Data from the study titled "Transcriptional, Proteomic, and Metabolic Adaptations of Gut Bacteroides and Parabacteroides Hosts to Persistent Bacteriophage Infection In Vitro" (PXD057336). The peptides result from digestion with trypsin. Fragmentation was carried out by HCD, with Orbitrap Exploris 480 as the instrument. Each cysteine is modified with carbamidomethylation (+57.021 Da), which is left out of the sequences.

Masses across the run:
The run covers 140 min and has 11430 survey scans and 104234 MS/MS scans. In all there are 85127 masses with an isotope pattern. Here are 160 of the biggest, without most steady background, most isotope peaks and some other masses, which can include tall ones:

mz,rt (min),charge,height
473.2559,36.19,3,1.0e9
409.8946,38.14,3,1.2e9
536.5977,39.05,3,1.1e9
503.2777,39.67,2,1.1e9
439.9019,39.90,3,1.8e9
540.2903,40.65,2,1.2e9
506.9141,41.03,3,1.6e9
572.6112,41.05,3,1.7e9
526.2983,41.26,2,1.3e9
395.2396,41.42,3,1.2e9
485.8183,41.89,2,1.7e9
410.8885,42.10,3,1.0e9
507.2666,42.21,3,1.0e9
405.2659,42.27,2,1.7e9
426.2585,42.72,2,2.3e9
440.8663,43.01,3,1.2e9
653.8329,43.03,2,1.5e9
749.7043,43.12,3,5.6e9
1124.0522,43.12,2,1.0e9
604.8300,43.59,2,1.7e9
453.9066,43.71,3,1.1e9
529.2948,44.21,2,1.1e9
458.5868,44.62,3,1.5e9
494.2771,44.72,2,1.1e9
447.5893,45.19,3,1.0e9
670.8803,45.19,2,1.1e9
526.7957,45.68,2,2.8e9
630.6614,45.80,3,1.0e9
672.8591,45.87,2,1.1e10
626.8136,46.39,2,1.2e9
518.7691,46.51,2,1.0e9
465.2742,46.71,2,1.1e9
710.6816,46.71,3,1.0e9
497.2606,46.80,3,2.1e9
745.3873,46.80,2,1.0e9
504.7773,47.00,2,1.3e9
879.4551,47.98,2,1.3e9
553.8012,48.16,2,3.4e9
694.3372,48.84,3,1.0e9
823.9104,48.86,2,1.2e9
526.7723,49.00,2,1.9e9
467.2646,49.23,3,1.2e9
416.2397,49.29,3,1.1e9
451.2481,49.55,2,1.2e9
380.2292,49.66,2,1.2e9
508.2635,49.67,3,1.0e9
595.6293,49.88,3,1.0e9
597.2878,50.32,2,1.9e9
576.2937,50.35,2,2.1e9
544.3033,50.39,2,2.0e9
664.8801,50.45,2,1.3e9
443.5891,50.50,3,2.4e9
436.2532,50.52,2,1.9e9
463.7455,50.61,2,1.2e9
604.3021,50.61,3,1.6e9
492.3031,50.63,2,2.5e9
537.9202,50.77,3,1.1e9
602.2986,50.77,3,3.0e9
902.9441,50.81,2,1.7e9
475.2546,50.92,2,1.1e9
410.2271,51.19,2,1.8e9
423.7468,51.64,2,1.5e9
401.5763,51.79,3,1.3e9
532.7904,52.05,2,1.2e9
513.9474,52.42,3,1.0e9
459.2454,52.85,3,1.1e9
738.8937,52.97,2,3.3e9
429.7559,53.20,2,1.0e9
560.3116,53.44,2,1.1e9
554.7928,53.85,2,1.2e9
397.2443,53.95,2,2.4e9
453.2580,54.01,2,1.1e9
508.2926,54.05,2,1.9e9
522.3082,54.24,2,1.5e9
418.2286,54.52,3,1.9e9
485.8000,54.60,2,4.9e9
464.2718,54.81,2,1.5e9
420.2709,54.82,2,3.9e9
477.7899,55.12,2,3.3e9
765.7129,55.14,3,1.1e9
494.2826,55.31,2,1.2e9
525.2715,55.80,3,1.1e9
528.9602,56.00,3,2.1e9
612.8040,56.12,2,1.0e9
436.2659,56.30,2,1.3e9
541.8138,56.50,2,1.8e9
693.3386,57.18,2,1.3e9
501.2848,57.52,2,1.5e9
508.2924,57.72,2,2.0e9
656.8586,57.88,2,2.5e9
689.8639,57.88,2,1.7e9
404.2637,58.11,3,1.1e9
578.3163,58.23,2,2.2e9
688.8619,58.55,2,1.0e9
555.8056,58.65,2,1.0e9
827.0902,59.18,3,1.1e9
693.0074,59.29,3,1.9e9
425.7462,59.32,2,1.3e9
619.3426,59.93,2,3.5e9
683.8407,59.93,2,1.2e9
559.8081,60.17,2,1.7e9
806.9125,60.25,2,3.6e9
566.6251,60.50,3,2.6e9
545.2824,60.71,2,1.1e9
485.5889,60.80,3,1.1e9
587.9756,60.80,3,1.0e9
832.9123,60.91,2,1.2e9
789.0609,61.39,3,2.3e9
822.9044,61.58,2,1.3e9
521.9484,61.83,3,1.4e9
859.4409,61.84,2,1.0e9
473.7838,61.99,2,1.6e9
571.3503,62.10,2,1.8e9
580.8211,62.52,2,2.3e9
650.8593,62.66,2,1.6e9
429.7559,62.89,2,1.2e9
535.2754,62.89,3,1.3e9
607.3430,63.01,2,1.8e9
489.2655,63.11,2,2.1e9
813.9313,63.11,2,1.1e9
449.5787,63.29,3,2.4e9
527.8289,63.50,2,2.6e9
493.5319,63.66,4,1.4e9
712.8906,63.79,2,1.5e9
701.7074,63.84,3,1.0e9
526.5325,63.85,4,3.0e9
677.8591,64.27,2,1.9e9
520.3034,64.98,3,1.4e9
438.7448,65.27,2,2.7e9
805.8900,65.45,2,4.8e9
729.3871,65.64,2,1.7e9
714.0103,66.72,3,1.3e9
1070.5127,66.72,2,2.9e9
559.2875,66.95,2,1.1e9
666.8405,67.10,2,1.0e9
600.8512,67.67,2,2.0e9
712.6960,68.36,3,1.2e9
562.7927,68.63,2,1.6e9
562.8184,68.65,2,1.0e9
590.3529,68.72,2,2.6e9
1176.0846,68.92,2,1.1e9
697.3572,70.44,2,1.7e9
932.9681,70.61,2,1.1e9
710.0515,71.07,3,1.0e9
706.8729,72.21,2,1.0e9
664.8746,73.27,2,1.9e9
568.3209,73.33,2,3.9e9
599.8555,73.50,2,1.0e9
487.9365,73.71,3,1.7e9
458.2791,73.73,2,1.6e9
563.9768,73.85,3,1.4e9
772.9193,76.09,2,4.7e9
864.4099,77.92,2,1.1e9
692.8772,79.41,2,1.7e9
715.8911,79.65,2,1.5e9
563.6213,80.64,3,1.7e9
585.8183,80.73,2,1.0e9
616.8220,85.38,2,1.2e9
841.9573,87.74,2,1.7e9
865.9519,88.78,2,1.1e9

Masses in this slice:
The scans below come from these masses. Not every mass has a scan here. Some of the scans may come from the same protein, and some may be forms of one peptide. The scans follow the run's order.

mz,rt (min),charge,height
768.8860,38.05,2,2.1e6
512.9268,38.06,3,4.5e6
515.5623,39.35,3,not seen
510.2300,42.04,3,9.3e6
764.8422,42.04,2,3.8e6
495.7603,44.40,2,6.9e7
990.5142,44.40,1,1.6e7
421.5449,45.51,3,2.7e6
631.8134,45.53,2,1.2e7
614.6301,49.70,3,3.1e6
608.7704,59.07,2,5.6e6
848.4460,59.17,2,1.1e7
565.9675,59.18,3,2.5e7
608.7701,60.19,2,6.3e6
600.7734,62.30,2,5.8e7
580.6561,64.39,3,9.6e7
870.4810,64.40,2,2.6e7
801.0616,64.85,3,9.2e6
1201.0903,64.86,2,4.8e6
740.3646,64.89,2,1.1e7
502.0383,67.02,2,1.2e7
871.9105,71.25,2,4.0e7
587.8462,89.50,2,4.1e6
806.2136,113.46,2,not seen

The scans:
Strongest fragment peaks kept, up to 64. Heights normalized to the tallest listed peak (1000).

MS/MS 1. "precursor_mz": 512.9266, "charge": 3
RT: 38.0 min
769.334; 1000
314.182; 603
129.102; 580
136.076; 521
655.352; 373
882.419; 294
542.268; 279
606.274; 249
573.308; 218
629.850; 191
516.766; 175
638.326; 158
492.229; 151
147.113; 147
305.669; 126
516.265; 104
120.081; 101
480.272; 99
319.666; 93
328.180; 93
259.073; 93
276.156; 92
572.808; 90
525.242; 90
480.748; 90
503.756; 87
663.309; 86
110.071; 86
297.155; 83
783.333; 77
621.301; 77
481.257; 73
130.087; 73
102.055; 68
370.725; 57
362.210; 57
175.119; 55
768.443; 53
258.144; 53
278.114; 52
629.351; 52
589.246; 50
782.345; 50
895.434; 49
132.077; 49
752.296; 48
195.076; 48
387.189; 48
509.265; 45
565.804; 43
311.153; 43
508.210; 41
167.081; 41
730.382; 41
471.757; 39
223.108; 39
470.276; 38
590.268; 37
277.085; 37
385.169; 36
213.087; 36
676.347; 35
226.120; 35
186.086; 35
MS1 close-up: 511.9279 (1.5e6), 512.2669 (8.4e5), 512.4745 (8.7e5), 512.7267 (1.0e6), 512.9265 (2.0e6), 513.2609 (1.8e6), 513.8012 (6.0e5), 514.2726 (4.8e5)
Peak identities: 147.11 is y1 +K | 276.16 is y2 +E | 492.23 is y4 +SE | 606.27 is y5 +N | 769.33 is y6 +Y | 385.17 is y6^2 | 882.42 is y7 +I | 676.35 is y11^2 | 186.09 is b2 +AN | 314.18 is b3 +K | 542.27 is b5 +NN | 655.35 is b6 +L | 328.18 is b6^2 | 768.44 is b7 +I | 129.10 is y1-H2O | 130.09 is y1-NH3 | 258.14 is y2-H2O | 387.19 is y3-H2O | 589.25 is y5-NH3 | 297.16 is b3-NH3 | 525.24 is b5-NH3 | 638.33 is b6-NH3 | 319.67 is b6-NH3^2 | 278.11 is internal-YN | 102.06 is Imm-E | 136.08 is Imm-Y
Sequences that fit:
1. ANKNNLIYNSEEK [0.99]
Source protein: DUF3836 domain-containing protein (EAJ06_05675, A0A4Q5HH76, Bacteroides intestinalis)

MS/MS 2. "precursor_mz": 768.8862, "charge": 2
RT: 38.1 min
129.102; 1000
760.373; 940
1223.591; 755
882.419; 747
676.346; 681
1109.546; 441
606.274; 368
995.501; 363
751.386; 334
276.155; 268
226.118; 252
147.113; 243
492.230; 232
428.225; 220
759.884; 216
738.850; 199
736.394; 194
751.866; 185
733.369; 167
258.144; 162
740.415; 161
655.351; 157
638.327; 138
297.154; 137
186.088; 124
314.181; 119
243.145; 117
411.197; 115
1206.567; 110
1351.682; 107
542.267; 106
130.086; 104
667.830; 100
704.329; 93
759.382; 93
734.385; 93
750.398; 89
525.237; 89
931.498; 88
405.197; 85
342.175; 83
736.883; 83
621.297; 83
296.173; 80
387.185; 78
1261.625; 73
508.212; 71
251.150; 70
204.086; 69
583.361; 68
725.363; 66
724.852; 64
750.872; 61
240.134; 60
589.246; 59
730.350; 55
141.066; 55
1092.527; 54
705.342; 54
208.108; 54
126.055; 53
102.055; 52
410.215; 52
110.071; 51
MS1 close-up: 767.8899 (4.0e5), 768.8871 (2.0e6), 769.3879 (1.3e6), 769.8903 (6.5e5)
The same neutral mass as scan 1, at another charge and at about the same time. The peaks in common include that scan's b5, b6, y1, y2, y4, y5, y7 and y11^2.
Peak identities: 147.11 is y1 +K | 276.16 is y2 +E | 405.20 is y3 +E | 492.23 is y4 +S | 606.27 is y5 +N | 882.42 is y7 +IY | 995.50 is y8 +L | 1109.55 is y9 +N | 1223.59 is y10 +N | 1351.68 is y11 +K | 676.35 is y11^2 | 733.37 is y12^2 +N | 186.09 is b2 +AN | 314.18 is b3 +K | 428.23 is b4 +N | 542.27 is b5 +N | 655.35 is b6 +L | 931.50 is b8 +IY | 1261.63 is b11 +NSE | 129.10 is y1-H2O | 130.09 is y1-NH3 | 258.14 is y2-H2O | 387.19 is y3-H2O | 589.25 is y5-NH3 | 1092.53 is y9-NH3 | 1206.57 is y10-NH3 | 667.83 is y11-NH3^2 | 724.85 is y12-NH3^2 | 296.17 is b3-H2O | 297.15 is b3-NH3 | 410.22 is b4-H2O | 411.20 is b4-NH3 | 525.24 is b5-NH3 | 638.33 is b6-NH3 | 759.88 is precursor-H2O^2 | 760.37 is precursor-NH3^2 | 243.15 is internal-NK | 342.18 is internal-NNL | 102.06 is Imm-E
Sequences that fit:
1. ANKNNLIYNSEEK [0.99]
Source protein: DUF3836 domain-containing protein (EAJ06_05675, A0A4Q5HH76, Bacteroides intestinalis)

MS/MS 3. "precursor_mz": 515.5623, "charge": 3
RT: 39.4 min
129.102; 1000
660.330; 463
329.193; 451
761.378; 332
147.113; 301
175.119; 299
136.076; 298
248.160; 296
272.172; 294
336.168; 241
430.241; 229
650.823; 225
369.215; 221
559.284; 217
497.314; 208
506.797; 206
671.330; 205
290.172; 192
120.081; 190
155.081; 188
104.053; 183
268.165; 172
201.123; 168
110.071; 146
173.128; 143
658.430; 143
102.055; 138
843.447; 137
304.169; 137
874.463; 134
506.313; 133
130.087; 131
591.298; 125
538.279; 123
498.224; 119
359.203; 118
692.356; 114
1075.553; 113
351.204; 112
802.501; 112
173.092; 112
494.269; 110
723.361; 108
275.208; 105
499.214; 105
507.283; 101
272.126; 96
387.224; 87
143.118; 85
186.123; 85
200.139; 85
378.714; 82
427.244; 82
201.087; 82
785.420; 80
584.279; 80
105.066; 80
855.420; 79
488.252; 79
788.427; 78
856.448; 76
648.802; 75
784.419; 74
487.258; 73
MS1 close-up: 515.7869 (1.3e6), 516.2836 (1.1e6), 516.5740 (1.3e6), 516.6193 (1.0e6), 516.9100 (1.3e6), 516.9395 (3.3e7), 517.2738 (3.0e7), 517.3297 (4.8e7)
Peak identities: 147.11 is y1 +K | 591.30 is y5 | 584.28 is y10^2 | 648.80 is y11^2 +E | 129.10 is y1-H2O | 130.09 is y1-NH3 | 186.12 is y2-H2O | 102.06 is Imm-E | 104.05 is Imm-M
Sequences that fit:
1. M[Oxidation]TESETMKWNSGK [0.85]
Source protein: DUF3836 domain-containing protein (EAJ06_05675, A0A4Q5HH76, Bacteroides intestinalis)
Probable co-eluting peptide: VGRNPM[Oxidation]ITTEAPSR, 3+, precursor 515.60. Ions: 175.12 is y1 | 359.20 is y3 | 427.24 is b4 | 430.24 is y4 | 559.28 is y5 | 660.33 is y6 | 671.33 is b6 | 761.38 is y7 | 784.42 is b7 | 874.46 is y8

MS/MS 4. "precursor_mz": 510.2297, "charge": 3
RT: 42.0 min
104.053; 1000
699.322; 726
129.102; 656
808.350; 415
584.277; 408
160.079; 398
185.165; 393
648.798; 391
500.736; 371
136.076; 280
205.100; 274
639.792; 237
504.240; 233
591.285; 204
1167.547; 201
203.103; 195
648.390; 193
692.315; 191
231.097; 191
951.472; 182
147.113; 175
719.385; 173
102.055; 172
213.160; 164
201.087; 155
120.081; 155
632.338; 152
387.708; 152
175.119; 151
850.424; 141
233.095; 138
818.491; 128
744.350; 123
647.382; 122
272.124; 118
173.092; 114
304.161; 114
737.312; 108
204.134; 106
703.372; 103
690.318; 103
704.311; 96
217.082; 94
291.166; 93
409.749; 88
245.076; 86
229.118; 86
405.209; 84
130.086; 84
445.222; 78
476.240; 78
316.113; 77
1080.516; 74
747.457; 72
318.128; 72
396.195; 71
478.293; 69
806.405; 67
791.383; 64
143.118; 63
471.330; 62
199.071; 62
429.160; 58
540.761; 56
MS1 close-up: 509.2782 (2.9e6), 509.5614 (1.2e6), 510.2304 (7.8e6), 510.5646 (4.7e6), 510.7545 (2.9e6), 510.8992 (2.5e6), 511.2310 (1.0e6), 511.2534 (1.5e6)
Relative to scan 3, this peptide measures about 16.00 Da lighter. Shared peaks include scan 3's y1, y5, y10^2 and y11^2.
Peak identities: 147.11 is y1 +K | 204.13 is y2 +G | 291.17 is y3 +S | 405.21 is y4 +N | 591.29 is y5 +W | 719.39 is y6 +K | 850.42 is y7 +M | 951.47 is y8 +T | 476.24 is y8^2 | 1080.52 is y9 +E | 540.76 is y9^2 | 1167.55 is y10 +S | 584.28 is y10^2 | 648.80 is y11^2 +E | 699.32 is y12^2 +T | 233.10 is b2 +MT | 129.10 is y1-H2O | 130.09 is y1-NH3 | 639.79 is y11-H2O^2 | 690.32 is y12-H2O^2 | 205.10 is a2 | 199.07 is internal-ES-H2O | 203.10 is internal-TE-CO | 217.08 is internal-ES | 231.10 is internal-TE | 318.13 is internal-TES | 102.06 is Imm-E | 104.05 is Imm-M
Sequences that fit:
1. MTESETMKWNSGK [0.99]
Source protein: DUF3836 domain-containing protein (EAJ06_05675, A0A4Q5HH76, Bacteroides intestinalis)

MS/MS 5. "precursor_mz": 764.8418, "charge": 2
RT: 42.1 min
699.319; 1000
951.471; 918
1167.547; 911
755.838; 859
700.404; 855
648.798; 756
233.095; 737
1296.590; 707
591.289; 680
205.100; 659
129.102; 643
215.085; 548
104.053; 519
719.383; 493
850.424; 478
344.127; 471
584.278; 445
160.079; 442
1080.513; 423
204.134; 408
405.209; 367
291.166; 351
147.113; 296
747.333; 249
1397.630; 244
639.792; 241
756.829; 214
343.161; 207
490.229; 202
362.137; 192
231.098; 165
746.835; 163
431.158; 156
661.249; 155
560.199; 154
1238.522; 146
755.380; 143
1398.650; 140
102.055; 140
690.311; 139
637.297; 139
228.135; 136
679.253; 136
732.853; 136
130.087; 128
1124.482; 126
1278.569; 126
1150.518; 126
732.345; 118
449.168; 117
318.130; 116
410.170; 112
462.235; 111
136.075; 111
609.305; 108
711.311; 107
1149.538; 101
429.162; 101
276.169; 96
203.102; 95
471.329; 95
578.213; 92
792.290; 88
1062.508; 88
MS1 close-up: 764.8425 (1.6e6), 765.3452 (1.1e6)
The same neutral mass as scan 4, at another charge and at about the same time. Shared peaks include that scan's y6, y7, y8, y9, y10, y10^2, y11^2 and y12^2.
Peak identities: 147.11 is y1 +K | 204.13 is y2 +G | 291.17 is y3 +S | 405.21 is y4 +N | 591.29 is y5 +W | 719.38 is y6 +K | 850.42 is y7 +M | 951.47 is y8 +T | 1080.51 is y9 +E | 1167.55 is y10 +S | 584.28 is y10^2 | 1296.59 is y11 +E | 648.80 is y11^2 | 1397.63 is y12 +T | 699.32 is y12^2 | 233.10 is b2 +MT | 362.14 is b3 +E | 449.17 is b4 +S | 578.21 is b5 +E | 1124.48 is b9 | 1238.52 is b10 +N | 129.10 is y1-H2O | 130.09 is y1-NH3 | 1062.51 is y9-H2O | 1149.54 is y10-H2O | 1150.52 is y10-NH3 | 1278.57 is y11-H2O | 639.79 is y11-H2O^2 | 690.31 is y12-H2O^2 | 215.09 is b2-H2O | 344.13 is b3-H2O | 431.16 is b4-H2O | 560.20 is b5-H2O | 661.25 is b6-H2O | 792.29 is b7-H2O | 205.10 is a2 | 755.84 is precursor-H2O^2 | 203.10 is internal-TE-CO | 231.10 is internal-TE | 318.13 is internal-TES | 102.06 is Imm-E | 104.05 is Imm-M
Sequences that fit:
1. MTESETMKWNSGK [0.99]
Source protein: DUF3836 domain-containing protein (EAJ06_05675, A0A4Q5HH76, Bacteroides intestinalis)

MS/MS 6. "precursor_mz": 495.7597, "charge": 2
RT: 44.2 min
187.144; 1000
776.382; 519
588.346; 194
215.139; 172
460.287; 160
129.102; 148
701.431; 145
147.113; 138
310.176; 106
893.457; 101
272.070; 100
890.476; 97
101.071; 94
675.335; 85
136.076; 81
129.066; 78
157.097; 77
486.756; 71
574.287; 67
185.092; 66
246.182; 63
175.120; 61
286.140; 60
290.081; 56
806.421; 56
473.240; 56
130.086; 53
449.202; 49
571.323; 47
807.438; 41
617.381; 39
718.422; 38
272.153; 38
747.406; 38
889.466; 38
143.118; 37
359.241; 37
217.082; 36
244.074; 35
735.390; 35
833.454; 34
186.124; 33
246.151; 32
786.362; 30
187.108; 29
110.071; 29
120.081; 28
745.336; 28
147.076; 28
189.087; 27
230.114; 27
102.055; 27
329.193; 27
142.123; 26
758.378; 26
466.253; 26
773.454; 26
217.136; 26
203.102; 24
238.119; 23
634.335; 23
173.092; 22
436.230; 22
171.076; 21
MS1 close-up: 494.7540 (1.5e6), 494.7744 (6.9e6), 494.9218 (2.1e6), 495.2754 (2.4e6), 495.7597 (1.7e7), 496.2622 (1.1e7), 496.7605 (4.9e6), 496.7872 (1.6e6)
Peak identities: 147.11 is y1 +K | 310.18 is y2 +Y | 473.24 is y3 +Y | 574.29 is y4 +T | 675.34 is y5 +T | 776.38 is y6 +T | 889.47 is y7 +L | 215.14 is b2 +TL | 129.10 is y1-H2O | 130.09 is y1-NH3 | 758.38 is y6-H2O | 436.23 is y7-H2O^2 | 187.14 is a2 | 486.76 is precursor-H2O^2 | 185.09 is internal-TT-H2O | 203.10 is internal-TT | 136.08 is Imm-Y
Sequences that fit:
1. TLTTTYYK [0.99]
Source protein: DUF3836 domain-containing protein (EAJ06_05675, A0A4Q5HH76, Bacteroides intestinalis)

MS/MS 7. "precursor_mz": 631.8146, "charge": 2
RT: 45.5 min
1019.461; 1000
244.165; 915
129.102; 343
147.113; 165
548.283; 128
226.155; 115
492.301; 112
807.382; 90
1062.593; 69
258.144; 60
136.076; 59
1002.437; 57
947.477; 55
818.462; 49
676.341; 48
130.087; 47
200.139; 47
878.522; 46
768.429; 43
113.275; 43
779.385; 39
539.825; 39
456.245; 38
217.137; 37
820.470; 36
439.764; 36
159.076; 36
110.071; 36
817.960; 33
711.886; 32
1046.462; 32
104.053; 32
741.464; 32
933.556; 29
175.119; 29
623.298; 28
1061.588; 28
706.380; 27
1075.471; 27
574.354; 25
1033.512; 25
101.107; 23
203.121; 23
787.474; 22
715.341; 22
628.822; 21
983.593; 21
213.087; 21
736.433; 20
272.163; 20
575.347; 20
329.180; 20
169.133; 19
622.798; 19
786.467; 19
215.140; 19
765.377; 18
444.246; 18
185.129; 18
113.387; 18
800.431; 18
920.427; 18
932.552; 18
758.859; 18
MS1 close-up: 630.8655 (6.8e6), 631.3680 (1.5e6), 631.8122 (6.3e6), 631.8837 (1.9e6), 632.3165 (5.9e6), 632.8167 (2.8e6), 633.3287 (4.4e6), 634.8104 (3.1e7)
Peak identities: 147.11 is y1 +K | 244.17 is y2 +P | 456.25 is y4 +PD | 715.34 is y6 +QM | 548.28 is b4 | 676.34 is b5 +Q | 807.38 is b6 +M | 1019.46 is b8 +PD | 129.10 is y1-H2O | 130.09 is y1-NH3 | 226.16 is y2-H2O | 1002.44 is b8-NH3 | 779.39 is a6 | 623.30 is precursor-NH3^2 | 213.09 is internal-PD | 101.11 is Imm-K | 104.05 is Imm-M | 136.08 is Imm-Y
Sequences that fit:
1. RLYDQMPDPK [0.95]
Source protein: NADH-quinone oxidoreductase subunit B (nuoB, A0AB37MBY1, Bacteroides intestinalis)

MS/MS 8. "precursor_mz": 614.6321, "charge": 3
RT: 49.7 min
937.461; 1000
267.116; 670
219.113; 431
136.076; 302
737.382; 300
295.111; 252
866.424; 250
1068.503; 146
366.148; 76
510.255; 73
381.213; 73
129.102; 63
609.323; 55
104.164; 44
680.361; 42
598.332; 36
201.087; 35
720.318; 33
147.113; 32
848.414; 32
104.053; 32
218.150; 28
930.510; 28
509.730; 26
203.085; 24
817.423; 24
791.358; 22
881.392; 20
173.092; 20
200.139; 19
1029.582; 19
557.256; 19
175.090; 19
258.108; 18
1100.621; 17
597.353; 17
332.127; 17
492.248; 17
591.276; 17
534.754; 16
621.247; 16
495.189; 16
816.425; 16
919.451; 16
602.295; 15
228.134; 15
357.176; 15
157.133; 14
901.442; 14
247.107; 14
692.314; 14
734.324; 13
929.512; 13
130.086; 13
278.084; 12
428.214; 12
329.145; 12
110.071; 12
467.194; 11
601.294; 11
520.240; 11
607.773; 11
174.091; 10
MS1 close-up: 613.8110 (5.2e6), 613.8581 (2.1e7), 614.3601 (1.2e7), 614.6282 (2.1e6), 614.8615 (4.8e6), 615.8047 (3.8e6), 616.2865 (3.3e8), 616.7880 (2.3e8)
Peak identities: none
Sequences that fit: none found

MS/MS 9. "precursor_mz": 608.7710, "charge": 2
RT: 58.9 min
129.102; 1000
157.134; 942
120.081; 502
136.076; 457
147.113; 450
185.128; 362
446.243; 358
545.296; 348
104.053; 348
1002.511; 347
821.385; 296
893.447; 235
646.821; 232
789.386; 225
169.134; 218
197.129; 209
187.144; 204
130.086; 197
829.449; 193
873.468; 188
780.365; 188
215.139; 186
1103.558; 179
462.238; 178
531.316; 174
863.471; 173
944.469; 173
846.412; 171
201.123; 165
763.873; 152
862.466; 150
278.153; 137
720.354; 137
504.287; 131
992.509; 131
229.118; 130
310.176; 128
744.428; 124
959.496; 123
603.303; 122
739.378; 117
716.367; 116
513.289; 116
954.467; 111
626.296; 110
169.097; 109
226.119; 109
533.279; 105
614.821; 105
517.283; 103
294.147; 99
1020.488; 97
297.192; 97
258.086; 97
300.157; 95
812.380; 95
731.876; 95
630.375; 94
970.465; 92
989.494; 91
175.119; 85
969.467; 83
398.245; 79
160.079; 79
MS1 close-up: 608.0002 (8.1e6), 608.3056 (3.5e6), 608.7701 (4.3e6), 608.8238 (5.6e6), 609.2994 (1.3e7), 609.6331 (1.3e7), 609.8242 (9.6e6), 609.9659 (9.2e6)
Peak identities: 147.11 is y1 +K | 278.15 is y2 +M | 626.30 is y5 +ANY | 739.38 is y6 +L | 954.47 is y9 +GGT | 129.10 is y1-H2O | 130.09 is y1-NH3 | 104.05 is Imm-M | 136.08 is Imm-Y
Sequences that fit:
1. M[Oxidation]DGGTLANYMK [0.99]
Source protein: DUF3836 domain-containing protein (EAJ06_05675, A0A4Q5HH76, Bacteroides intestinalis)
Probable co-eluting peptide: LTEENVAEALK, 2+, precursor 608.82. Ions: 215.14 is b2 | 531.32 is y5 | 744.43 is y7 | 873.47 is y8 | 1002.51 is y9 | 1103.56 is y10

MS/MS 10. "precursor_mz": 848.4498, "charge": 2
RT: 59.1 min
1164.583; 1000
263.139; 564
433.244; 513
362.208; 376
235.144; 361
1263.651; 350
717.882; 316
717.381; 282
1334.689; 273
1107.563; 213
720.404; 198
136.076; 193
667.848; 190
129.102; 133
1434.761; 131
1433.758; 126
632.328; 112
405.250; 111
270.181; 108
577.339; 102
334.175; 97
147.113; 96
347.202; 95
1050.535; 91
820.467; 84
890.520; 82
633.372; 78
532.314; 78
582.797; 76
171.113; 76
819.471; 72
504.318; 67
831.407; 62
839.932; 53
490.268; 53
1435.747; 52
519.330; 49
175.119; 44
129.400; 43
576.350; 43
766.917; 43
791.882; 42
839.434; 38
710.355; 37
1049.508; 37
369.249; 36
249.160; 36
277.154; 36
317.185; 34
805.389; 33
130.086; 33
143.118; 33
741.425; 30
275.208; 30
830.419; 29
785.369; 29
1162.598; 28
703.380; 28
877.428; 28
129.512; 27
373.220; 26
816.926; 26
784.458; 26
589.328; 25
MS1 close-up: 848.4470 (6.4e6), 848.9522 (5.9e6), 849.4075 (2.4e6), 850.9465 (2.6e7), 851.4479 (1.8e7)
Peak identities: 147.11 is y1 +K | 275.21 is y2 +K | 519.33 is y4 +PF | 576.35 is y5 +G | 633.37 is y6 +G | 720.40 is y7 +S | 819.47 is y8 +V | 1050.54 is y10 +CA | 1107.56 is y11 +G | 1164.58 is y12 +G | 582.80 is y12^2 | 1263.65 is y13 +V | 632.33 is y13^2 | 1334.69 is y14 +A | 667.85 is y14^2 | 1433.76 is y15 +V | 717.38 is y15^2 | 766.92 is y16^2 +V | 263.14 is b2 +YV | 362.21 is b3 +V | 433.24 is b4 +A | 532.31 is b5 +V | 877.43 is b9 | 129.10 is y1-H2O | 130.09 is y1-NH3 | 405.25 is y3-NH3 | 703.38 is y7-NH3 | 235.14 is a2 | 504.32 is a5 | 839.93 is precursor-NH3^2 | 143.12 is internal-VA-CO | 171.11 is internal-VA | 270.18 is internal-VVA | 369.25 is internal-VVAV | 136.08 is Imm-Y | 717.88 is y15^2+i | 1434.76 is y15+i
Sequences that fit:
1. YVVAVGGCAVSGGPFKK [0.99]
Source protein: NADH-quinone oxidoreductase subunit B (nuoB, A0AB37MBY1, Bacteroides intestinalis)

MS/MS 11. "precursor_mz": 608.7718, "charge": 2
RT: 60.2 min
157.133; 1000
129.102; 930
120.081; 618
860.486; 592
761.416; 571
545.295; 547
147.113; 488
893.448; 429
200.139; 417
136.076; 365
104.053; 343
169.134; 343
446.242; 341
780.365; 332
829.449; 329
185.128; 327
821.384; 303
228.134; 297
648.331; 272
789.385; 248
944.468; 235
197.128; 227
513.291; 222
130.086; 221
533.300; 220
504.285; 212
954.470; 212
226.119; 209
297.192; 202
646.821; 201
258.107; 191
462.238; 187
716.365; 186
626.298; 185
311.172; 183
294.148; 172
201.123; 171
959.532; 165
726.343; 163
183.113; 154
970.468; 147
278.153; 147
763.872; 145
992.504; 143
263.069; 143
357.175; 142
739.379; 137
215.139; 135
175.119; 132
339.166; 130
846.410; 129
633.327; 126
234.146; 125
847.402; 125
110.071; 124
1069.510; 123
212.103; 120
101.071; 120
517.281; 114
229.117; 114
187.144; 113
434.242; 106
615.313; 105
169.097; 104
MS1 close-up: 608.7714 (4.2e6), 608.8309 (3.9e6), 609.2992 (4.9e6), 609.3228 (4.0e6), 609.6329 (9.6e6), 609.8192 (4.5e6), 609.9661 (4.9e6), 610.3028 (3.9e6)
The same precursor as scan 9. Recurring here: scan 9's y1, y2, y5, y6 and y9.
Peak identities: 147.11 is y1 +K | 278.15 is y2 +M | 626.30 is y5 +ANY | 739.38 is y6 +L | 954.47 is y9 +GGT | 1069.51 is y10 +D | 263.07 is b2 +M[Oxidation]D | 129.10 is y1-H2O | 130.09 is y1-NH3 | 104.05 is Imm-M | 136.08 is Imm-Y
Sequences that fit:
1. M[Oxidation]DGGTLANYMK [0.90]
Source protein: DUF3836 domain-containing protein (EAJ06_05675, A0A4Q5HH76, Bacteroides intestinalis)

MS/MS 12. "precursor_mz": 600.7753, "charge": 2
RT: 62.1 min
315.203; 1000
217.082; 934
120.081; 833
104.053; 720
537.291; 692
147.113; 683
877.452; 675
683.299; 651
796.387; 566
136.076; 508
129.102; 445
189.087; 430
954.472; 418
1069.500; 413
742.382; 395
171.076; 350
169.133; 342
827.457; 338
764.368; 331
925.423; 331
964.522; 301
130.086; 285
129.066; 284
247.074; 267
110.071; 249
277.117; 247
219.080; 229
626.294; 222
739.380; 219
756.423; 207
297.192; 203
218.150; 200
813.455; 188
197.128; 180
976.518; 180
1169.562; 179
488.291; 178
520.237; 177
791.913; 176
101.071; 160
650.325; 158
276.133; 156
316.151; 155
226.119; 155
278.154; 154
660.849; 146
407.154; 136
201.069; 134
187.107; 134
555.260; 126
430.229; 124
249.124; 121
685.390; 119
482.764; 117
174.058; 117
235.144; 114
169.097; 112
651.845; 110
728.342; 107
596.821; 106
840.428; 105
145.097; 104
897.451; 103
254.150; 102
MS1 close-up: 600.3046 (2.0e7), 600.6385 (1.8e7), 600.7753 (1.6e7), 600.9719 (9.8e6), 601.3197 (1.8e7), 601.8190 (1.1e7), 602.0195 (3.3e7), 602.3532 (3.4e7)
Against scan 9, the neutral mass is about 15.99 Da lighter. Shared peaks include scan 9's y1, y2, y5, y6 and y9.
Peak identities: 147.11 is y1 +K | 278.15 is y2 +M | 555.26 is y4 +NY | 626.29 is y5 +A | 739.38 is y6 +L | 840.43 is y7 +T | 897.45 is y8 +G | 954.47 is y9 +G | 1069.50 is y10 +D | 247.07 is b2 +MD | 129.10 is y1-H2O | 130.09 is y1-NH3 | 219.08 is a2 | 104.05 is Imm-M | 136.08 is Imm-Y
Sequences that fit:
1. MDGGTLANYMK [0.99]
Source protein: DUF3836 domain-containing protein (EAJ06_05675, A0A4Q5HH76, Bacteroides intestinalis)
Probable co-eluting peptide: TDVYENLHAAGVVDPAK, 3+, precursor 600.30. Ions: 217.08 is b2 | 218.15 is y2 | 315.20 is y3 | 316.15 is b3 | 430.23 is y4 | 685.39 is y7 | 756.42 is y8 | 827.46 is y9 | 964.52 is y10

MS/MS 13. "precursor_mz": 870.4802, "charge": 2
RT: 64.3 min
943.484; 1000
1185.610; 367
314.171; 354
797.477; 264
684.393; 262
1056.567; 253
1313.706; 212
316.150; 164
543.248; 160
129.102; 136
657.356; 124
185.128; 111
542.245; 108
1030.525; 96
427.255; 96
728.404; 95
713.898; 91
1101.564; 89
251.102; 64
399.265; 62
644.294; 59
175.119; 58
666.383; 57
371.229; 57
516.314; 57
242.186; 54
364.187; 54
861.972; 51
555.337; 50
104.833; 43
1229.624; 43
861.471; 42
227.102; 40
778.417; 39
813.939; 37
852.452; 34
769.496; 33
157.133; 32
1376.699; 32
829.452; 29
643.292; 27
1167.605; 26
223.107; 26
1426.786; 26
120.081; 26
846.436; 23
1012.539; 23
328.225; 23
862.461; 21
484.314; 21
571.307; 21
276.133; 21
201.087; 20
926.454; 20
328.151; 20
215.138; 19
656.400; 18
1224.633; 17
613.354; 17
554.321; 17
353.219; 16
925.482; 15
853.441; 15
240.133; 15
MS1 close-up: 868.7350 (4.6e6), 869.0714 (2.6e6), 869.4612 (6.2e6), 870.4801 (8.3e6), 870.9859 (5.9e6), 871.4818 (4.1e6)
Peak identities: 175.12 is y1 +R | 516.31 is y4 +LVE | 846.44 is y7 +TND | 943.48 is y8 +P | 1056.57 is y9 +I | 1185.61 is y10 +E | 1313.71 is y11 +K | 657.36 is y11^2 | 1426.79 is y12 +I | 713.90 is y12^2 | 778.42 is y13^2 +E | 813.94 is y14^2 +A | 185.13 is b2 +IA | 314.17 is b3 +E | 427.26 is b4 +I | 684.39 is b6 +KE | 797.48 is b7 +I | 926.45 is y8-NH3 | 1167.61 is y10-H2O | 666.38 is b6-H2O | 157.13 is a2 | 656.40 is a6 | 861.47 is precursor-H2O^2 | 861.97 is precursor-NH3^2 | 201.09 is internal-AE | 242.19 is internal-IK | 353.22 is internal-EIK-H2O | 371.23 is internal-EIK | 484.31 is internal-IKEI
Sequences that fit:
1. IAEIKEIPTNDLVER [0.99]
Source protein: Large ribosomal subunit protein uL29 (rpmC, A0A6N2RG43, Bacteroides intestinalis)
Probable co-eluting peptide: SYIFQASNTPAATAAAR, 2+, precursor 870.44. Ions: 251.10 is b2 | 364.19 is b3 | 728.40 is y8 | 829.45 is y9 | 1030.53 is y11 | 1101.56 is y12 | 1229.62 is y13 | 1376.70 is y14

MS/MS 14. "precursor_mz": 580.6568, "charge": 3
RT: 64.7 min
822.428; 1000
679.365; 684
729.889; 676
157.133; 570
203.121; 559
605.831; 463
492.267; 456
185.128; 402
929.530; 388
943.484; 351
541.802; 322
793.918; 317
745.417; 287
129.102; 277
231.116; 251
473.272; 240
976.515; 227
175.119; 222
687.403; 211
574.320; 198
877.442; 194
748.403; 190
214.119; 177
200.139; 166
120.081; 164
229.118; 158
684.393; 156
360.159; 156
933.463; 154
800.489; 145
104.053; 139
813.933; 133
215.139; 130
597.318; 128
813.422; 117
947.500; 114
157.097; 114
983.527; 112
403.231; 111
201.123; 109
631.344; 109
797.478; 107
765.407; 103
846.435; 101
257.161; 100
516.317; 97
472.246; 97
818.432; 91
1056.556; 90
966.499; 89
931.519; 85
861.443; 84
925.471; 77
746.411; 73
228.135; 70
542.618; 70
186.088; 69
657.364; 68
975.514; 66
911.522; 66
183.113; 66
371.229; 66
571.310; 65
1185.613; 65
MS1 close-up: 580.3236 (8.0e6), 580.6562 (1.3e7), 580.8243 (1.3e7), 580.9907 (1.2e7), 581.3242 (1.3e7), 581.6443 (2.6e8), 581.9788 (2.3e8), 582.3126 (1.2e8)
Same neutral mass as scan 13, in a different charge state and at about the same time. Recurring here: that scan's b7, y1, y4, y7, y8, y10, y11^2 and y14^2.
Peak identities: 175.12 is y1 +R | 403.23 is y3 +VE | 516.32 is y4 +L | 631.34 is y5 +D | 846.44 is y7 +TN | 943.48 is y8 +P | 472.25 is y8^2 | 1185.61 is y10 +EI | 657.36 is y11^2 +K | 813.93 is y14^2 +AEI | 185.13 is b2 +IA | 684.39 is b6 | 797.48 is b7 +I | 925.47 is y8-H2O | 157.13 is a2 | 371.23 is internal-EIK
Sequences that fit:
1. IAEIKEIPTNDLVER [0.99]
Source protein: Large ribosomal subunit protein uL29 (rpmC, A0A6N2RG43, Bacteroides intestinalis)

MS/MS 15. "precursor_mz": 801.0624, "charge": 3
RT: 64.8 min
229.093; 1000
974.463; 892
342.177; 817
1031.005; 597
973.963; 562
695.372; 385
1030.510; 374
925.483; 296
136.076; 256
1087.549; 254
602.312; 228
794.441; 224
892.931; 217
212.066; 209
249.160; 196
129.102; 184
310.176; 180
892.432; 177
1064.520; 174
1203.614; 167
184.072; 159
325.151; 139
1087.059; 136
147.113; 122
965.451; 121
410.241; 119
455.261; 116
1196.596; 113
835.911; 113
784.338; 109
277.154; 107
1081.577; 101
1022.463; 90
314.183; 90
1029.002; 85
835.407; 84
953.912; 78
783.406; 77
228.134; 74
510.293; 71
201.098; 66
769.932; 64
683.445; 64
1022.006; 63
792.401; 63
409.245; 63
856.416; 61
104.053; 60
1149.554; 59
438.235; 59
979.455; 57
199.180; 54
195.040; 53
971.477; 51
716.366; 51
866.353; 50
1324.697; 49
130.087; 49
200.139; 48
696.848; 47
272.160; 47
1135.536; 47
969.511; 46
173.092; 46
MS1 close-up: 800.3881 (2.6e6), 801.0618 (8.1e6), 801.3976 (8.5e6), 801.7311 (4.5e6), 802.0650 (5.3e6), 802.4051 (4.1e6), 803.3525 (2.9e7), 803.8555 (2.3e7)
Peak identities: 147.11 is y1 +K | 310.18 is y2 +Y | 409.25 is y3 +V | 510.29 is y4 +T | 695.37 is y6 +GQ | 794.44 is y7 +V | 925.48 is y8 +M | 1081.58 is y10 +GV | 1196.60 is y11 +D | 1324.70 is y12 +K | 835.41 is y15^2 +SEE | 892.43 is y16^2 +N | 973.96 is y17^2 +Y | 1030.51 is y18^2 +I | 229.09 is b2 +NN | 342.18 is b3 +L | 455.26 is b4 +I | 129.10 is y1-H2O | 130.09 is y1-NH3 | 965.45 is y17-NH3^2 | 212.07 is b2-NH3 | 325.15 is b3-NH3 | 438.24 is b4-NH3 | 201.10 is a2 | 314.18 is a3 | 200.14 is internal-NL-CO | 228.13 is internal-NL | 249.16 is internal-IY-CO | 277.15 is internal-IY | 104.05 is Imm-M | 136.08 is Imm-Y | 835.91 is y15^2+i | 892.93 is y16^2+i | 974.46 is y17^2+i | 1031.01 is y18^2+i
Sequences that fit:
1. NNLIYNSEEKDGVMVGQTVYK [0.99]
Source protein: DUF3836 domain-containing protein (EAJ06_05675, A0A4Q5HH76, Bacteroides intestinalis)

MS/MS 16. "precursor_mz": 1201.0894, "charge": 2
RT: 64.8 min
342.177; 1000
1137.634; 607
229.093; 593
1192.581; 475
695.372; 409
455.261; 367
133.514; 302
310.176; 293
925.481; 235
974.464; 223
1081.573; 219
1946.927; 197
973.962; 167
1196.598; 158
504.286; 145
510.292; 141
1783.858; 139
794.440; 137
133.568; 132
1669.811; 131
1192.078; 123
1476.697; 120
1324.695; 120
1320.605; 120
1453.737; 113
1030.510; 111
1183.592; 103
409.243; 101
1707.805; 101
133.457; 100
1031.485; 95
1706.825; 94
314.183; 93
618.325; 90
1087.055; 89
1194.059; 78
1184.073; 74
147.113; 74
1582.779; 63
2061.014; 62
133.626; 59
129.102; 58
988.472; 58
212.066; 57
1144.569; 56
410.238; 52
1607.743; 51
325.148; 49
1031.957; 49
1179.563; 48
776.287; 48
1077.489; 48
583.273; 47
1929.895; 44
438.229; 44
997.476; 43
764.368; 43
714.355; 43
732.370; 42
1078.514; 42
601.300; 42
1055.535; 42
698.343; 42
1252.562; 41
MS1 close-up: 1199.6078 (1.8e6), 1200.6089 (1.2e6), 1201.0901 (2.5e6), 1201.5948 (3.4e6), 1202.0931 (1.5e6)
The same neutral mass as scan 15, in a different charge state and at about the same time. The peaks in common include scan 15's y6, y7, y8, y10, y11, y12, y17^2 and y18^2.
Peak identities: 147.11 is y1 +K | 310.18 is y2 +Y | 409.24 is y3 +V | 510.29 is y4 +T | 695.37 is y6 +GQ | 794.44 is y7 +V | 925.48 is y8 +M | 1081.57 is y10 +GV | 1196.60 is y11 +D | 1324.70 is y12 +K | 1453.74 is y13 +E | 1582.78 is y14 +E | 1669.81 is y15 +S | 1783.86 is y16 +N | 1946.93 is y17 +Y | 973.96 is y17^2 | 1030.51 is y18^2 +I | 1087.06 is y19^2 +L | 229.09 is b2 +NN | 342.18 is b3 +L | 455.26 is b4 +I | 618.33 is b5 +Y | 732.37 is b6 +N | 1077.49 is b9 +SEE | 1320.61 is b11 +KD | 1476.70 is b13 +GV | 1607.74 is b14 +M | 129.10 is y1-H2O | 1179.56 is y11-NH3 | 1929.90 is y17-NH3 | 212.07 is b2-NH3 | 325.15 is b3-NH3 | 601.30 is b5-NH3 | 714.36 is b6-H2O | 314.18 is a3 | 1192.08 is precursor-H2O^2 | 1192.58 is precursor-NH3^2 | 504.29 is internal-NLIY | 974.46 is y17^2+i
Sequences that fit:
1. NNLIYNSEEKDGVMVGQTVYK [0.99]
Source protein: DUF3836 domain-containing protein (EAJ06_05675, A0A4Q5HH76, Bacteroides intestinalis)

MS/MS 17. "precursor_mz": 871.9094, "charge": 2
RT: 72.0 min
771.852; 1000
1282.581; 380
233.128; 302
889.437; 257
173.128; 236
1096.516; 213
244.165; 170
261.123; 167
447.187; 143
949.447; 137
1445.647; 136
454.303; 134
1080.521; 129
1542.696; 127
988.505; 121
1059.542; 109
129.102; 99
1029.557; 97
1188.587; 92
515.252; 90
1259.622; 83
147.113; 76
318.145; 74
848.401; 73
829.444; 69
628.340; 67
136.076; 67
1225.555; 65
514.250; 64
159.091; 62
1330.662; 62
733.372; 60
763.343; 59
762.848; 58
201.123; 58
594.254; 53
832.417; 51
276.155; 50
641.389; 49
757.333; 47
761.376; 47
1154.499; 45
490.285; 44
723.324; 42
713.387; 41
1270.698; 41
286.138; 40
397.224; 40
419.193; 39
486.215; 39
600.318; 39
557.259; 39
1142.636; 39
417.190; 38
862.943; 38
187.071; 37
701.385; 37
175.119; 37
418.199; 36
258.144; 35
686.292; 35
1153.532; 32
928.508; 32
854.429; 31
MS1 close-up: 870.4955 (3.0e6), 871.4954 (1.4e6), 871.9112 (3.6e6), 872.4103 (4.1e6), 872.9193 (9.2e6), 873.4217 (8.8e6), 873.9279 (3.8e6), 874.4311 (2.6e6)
Peak identities: 147.11 is y1 +K | 276.16 is y2 +E | 490.29 is y4 +TL | 733.37 is y6 +NE | 848.40 is y7 +D | 949.45 is y8 +T | 1096.52 is y9 +F | 1225.56 is y10 +E | 1282.58 is y11 +G | 1445.65 is y12 +Y | 723.32 is y12^2 | 1542.70 is y13 +P | 771.85 is y13^2 | 201.12 is b2 +SI | 129.10 is y1-H2O | 258.14 is y2-H2O | 762.85 is y13-H2O^2 | 763.34 is y13-NH3^2 | 173.13 is a2 | 187.07 is internal-GE | 233.13 is internal-PY-CO | 261.12 is internal-PY | 318.15 is internal-PYG | 447.19 is internal-PYGE | 594.25 is internal-PYGEF | 136.08 is Imm-Y
Sequences that fit:
1. SIPYGEFTDNETLEK [0.99]
Source protein: NADH-quinone oxidoreductase subunit B (nuoB, A0AB37MBY1, Bacteroides intestinalis)

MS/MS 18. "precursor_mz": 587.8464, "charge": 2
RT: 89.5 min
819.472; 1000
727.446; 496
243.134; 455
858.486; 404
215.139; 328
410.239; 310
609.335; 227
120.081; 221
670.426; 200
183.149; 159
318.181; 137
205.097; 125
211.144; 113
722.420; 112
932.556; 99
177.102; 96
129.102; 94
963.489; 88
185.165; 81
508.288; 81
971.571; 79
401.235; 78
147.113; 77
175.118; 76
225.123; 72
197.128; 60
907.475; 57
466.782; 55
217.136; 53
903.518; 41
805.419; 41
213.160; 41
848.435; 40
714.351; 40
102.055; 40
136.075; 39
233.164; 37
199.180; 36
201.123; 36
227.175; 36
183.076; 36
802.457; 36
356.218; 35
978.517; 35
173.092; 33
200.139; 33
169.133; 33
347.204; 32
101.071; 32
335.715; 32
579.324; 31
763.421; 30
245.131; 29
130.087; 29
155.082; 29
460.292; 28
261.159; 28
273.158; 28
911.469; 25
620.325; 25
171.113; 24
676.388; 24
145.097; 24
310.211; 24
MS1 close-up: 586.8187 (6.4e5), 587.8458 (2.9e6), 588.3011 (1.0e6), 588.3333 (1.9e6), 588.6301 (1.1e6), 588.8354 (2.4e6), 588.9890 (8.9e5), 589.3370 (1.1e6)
Peak identities: 175.12 is y1 +R | 508.29 is y4 +GYI | 609.34 is y5 +T | 722.42 is y6 +L | 819.47 is y7 +P | 410.24 is y7^2 | 932.56 is y8 +L | 466.78 is y8^2 | 243.13 is b2 +EL | 356.22 is b3 +L | 401.24 is y7-H2O^2 | 225.12 is b2-H2O | 102.06 is a1 | 215.14 is a2 | 183.15 is internal-LP-CO | 199.18 is internal-LL-CO | 211.14 is internal-LP | 227.18 is internal-LL | 136.08 is Imm-Y
Sequences that fit:
1. ELLPLTGYIR [0.99]
Source protein: Cys-tRNA(Pro)/Cys-tRNA(Cys) deacylase (ybaK, A0A139L3F5, Bacteroides intestinalis)
Probable co-eluting peptide: GFIMGPILATR, 2+, precursor 588.33. Ions: 205.10 is b2 | 318.18 is b3 | 347.20 is y3 | 670.43 is y6 | 727.45 is y7 | 858.49 is y8 | 971.57 is y9

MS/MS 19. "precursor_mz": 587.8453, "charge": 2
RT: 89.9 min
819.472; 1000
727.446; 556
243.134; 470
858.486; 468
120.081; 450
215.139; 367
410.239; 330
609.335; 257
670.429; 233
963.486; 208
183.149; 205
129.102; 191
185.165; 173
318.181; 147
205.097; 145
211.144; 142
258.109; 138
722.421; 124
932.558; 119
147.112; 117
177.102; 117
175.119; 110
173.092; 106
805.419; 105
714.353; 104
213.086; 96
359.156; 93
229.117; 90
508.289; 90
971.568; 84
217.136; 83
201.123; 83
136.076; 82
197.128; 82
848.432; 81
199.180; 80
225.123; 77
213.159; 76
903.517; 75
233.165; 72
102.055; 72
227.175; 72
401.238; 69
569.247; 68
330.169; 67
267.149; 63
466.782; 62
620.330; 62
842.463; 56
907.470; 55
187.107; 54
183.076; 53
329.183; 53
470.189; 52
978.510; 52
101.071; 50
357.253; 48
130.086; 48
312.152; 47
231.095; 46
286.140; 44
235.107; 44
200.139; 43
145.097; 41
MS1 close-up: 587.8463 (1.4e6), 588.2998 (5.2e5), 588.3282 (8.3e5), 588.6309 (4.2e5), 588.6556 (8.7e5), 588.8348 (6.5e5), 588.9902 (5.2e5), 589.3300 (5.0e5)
Same precursor as scan 18 and at about the same time. Shared peaks include that scan's y1, y4, y5, y6, y7, y7^2, y8 and y8^2.
Peak identities: 175.12 is y1 +R | 508.29 is y4 +GYI | 609.34 is y5 +T | 722.42 is y6 +L | 819.47 is y7 +P | 410.24 is y7^2 | 932.56 is y8 +L | 466.78 is y8^2 | 243.13 is b2 +EL | 401.24 is y7-H2O^2 | 225.12 is b2-H2O | 102.06 is a1 | 215.14 is a2 | 136.08 is Imm-Y
Sequences that fit:
1. ELLPLTGYIR [0.99]
Source protein: Cys-tRNA(Pro)/Cys-tRNA(Cys) deacylase (ybaK, A0A139L3F5, Bacteroides intestinalis)
Probable co-eluting peptide: GFIMGPILATR, 2+, precursor 588.33. Ions: 205.10 is b2 | 318.18 is b3 | 670.43 is y6 | 727.45 is y7 | 858.49 is y8 | 971.57 is y9

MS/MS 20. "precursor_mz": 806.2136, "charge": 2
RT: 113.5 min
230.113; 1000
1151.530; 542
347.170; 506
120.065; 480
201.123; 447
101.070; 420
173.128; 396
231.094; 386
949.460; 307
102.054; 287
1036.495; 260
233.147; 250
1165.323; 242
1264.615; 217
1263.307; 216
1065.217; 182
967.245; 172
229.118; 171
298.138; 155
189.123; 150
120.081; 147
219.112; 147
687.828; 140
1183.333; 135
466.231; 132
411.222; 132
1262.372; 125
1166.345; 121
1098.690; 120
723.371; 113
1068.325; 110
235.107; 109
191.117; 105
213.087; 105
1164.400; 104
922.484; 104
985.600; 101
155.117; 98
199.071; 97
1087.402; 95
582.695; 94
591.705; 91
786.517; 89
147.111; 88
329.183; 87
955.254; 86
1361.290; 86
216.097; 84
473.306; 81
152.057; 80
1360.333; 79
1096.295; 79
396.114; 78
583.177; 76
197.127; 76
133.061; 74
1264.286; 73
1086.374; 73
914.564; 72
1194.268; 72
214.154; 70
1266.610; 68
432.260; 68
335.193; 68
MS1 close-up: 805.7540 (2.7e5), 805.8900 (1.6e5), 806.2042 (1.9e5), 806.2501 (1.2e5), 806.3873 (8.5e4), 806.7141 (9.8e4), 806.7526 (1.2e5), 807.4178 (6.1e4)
Peak identities: none
Sequences that fit: no reliable match
Part of the spectrum fits: FAQIDSPESGIMTSK, 2+, precursor 805.89. Ions: 147.11 is y1 | 219.11 is b2 | 335.19 is y3 | 347.17 is b3 | 466.23 is y4 | 723.37 is y7 | 949.46 is y9 | 1036.50 is y10 | 1151.53 is y11 | 1264.62 is y12

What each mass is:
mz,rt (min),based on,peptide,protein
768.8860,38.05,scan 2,ANKNNLIYNSEEK,DUF3836 domain-containing protein (A0A4Q5HH76)
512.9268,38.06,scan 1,ANKNNLIYNSEEK,DUF3836 domain-containing protein (A0A4Q5HH76)
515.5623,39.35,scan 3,M[Oxidation]TESETMKWNSGK,DUF3836 domain-containing protein (A0A4Q5HH76)
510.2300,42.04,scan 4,MTESETMKWNSGK,DUF3836 domain-containing protein (A0A4Q5HH76)
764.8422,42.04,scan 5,MTESETMKWNSGK,DUF3836 domain-containing protein (A0A4Q5HH76)
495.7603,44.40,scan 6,TLTTTYYK,DUF3836 domain-containing protein (A0A4Q5HH76)
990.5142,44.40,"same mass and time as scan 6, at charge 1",TLTTTYYK,DUF3836 domain-containing protein (A0A4Q5HH76)
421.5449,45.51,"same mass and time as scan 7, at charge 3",RLYDQMPDPK,nuoB
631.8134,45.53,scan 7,RLYDQMPDPK,nuoB
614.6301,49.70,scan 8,unknown,-
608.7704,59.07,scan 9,M[Oxidation]DGGTLANYMK,DUF3836 domain-containing protein (A0A4Q5HH76)
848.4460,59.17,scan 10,YVVAVGGCAVSGGPFKK,nuoB
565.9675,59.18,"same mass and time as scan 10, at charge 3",YVVAVGGCAVSGGPFKK,nuoB
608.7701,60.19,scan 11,M[Oxidation]DGGTLANYMK,DUF3836 domain-containing protein (A0A4Q5HH76)
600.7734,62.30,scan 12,MDGGTLANYMK,DUF3836 domain-containing protein (A0A4Q5HH76)
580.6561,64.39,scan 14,IAEIKEIPTNDLVER,rpmC
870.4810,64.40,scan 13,IAEIKEIPTNDLVER,rpmC
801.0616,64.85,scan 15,NNLIYNSEEKDGVMVGQTVYK,DUF3836 domain-containing protein (A0A4Q5HH76)
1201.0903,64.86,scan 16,NNLIYNSEEKDGVMVGQTVYK,DUF3836 domain-containing protein (A0A4Q5HH76)
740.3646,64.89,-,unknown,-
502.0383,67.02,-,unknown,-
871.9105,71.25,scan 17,SIPYGEFTDNETLEK,nuoB
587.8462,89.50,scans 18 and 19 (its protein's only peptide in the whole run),ELLPLTGYIR,ybaK (rests on one peptide)
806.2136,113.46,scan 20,unknown,-

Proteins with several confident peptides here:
- Scans 1, 2, 3, 4, 5, 6, 9, 11, 12, 15 and 16: 5 peptides of DUF3836 domain-containing protein (EAJ06_05675, A0A4Q5HH76, Bacteroides intestinalis). These scans cover residues 26-60, 71-83 and 100-107 of its 130 residues.
- Scans 7, 10 and 17: 3 peptides of NADH-quinone oxidoreductase subunit B (nuoB, A0AB37MBY1, Bacteroides intestinalis). These scans cover residues 11-25 and 112-138 of its 199 residues.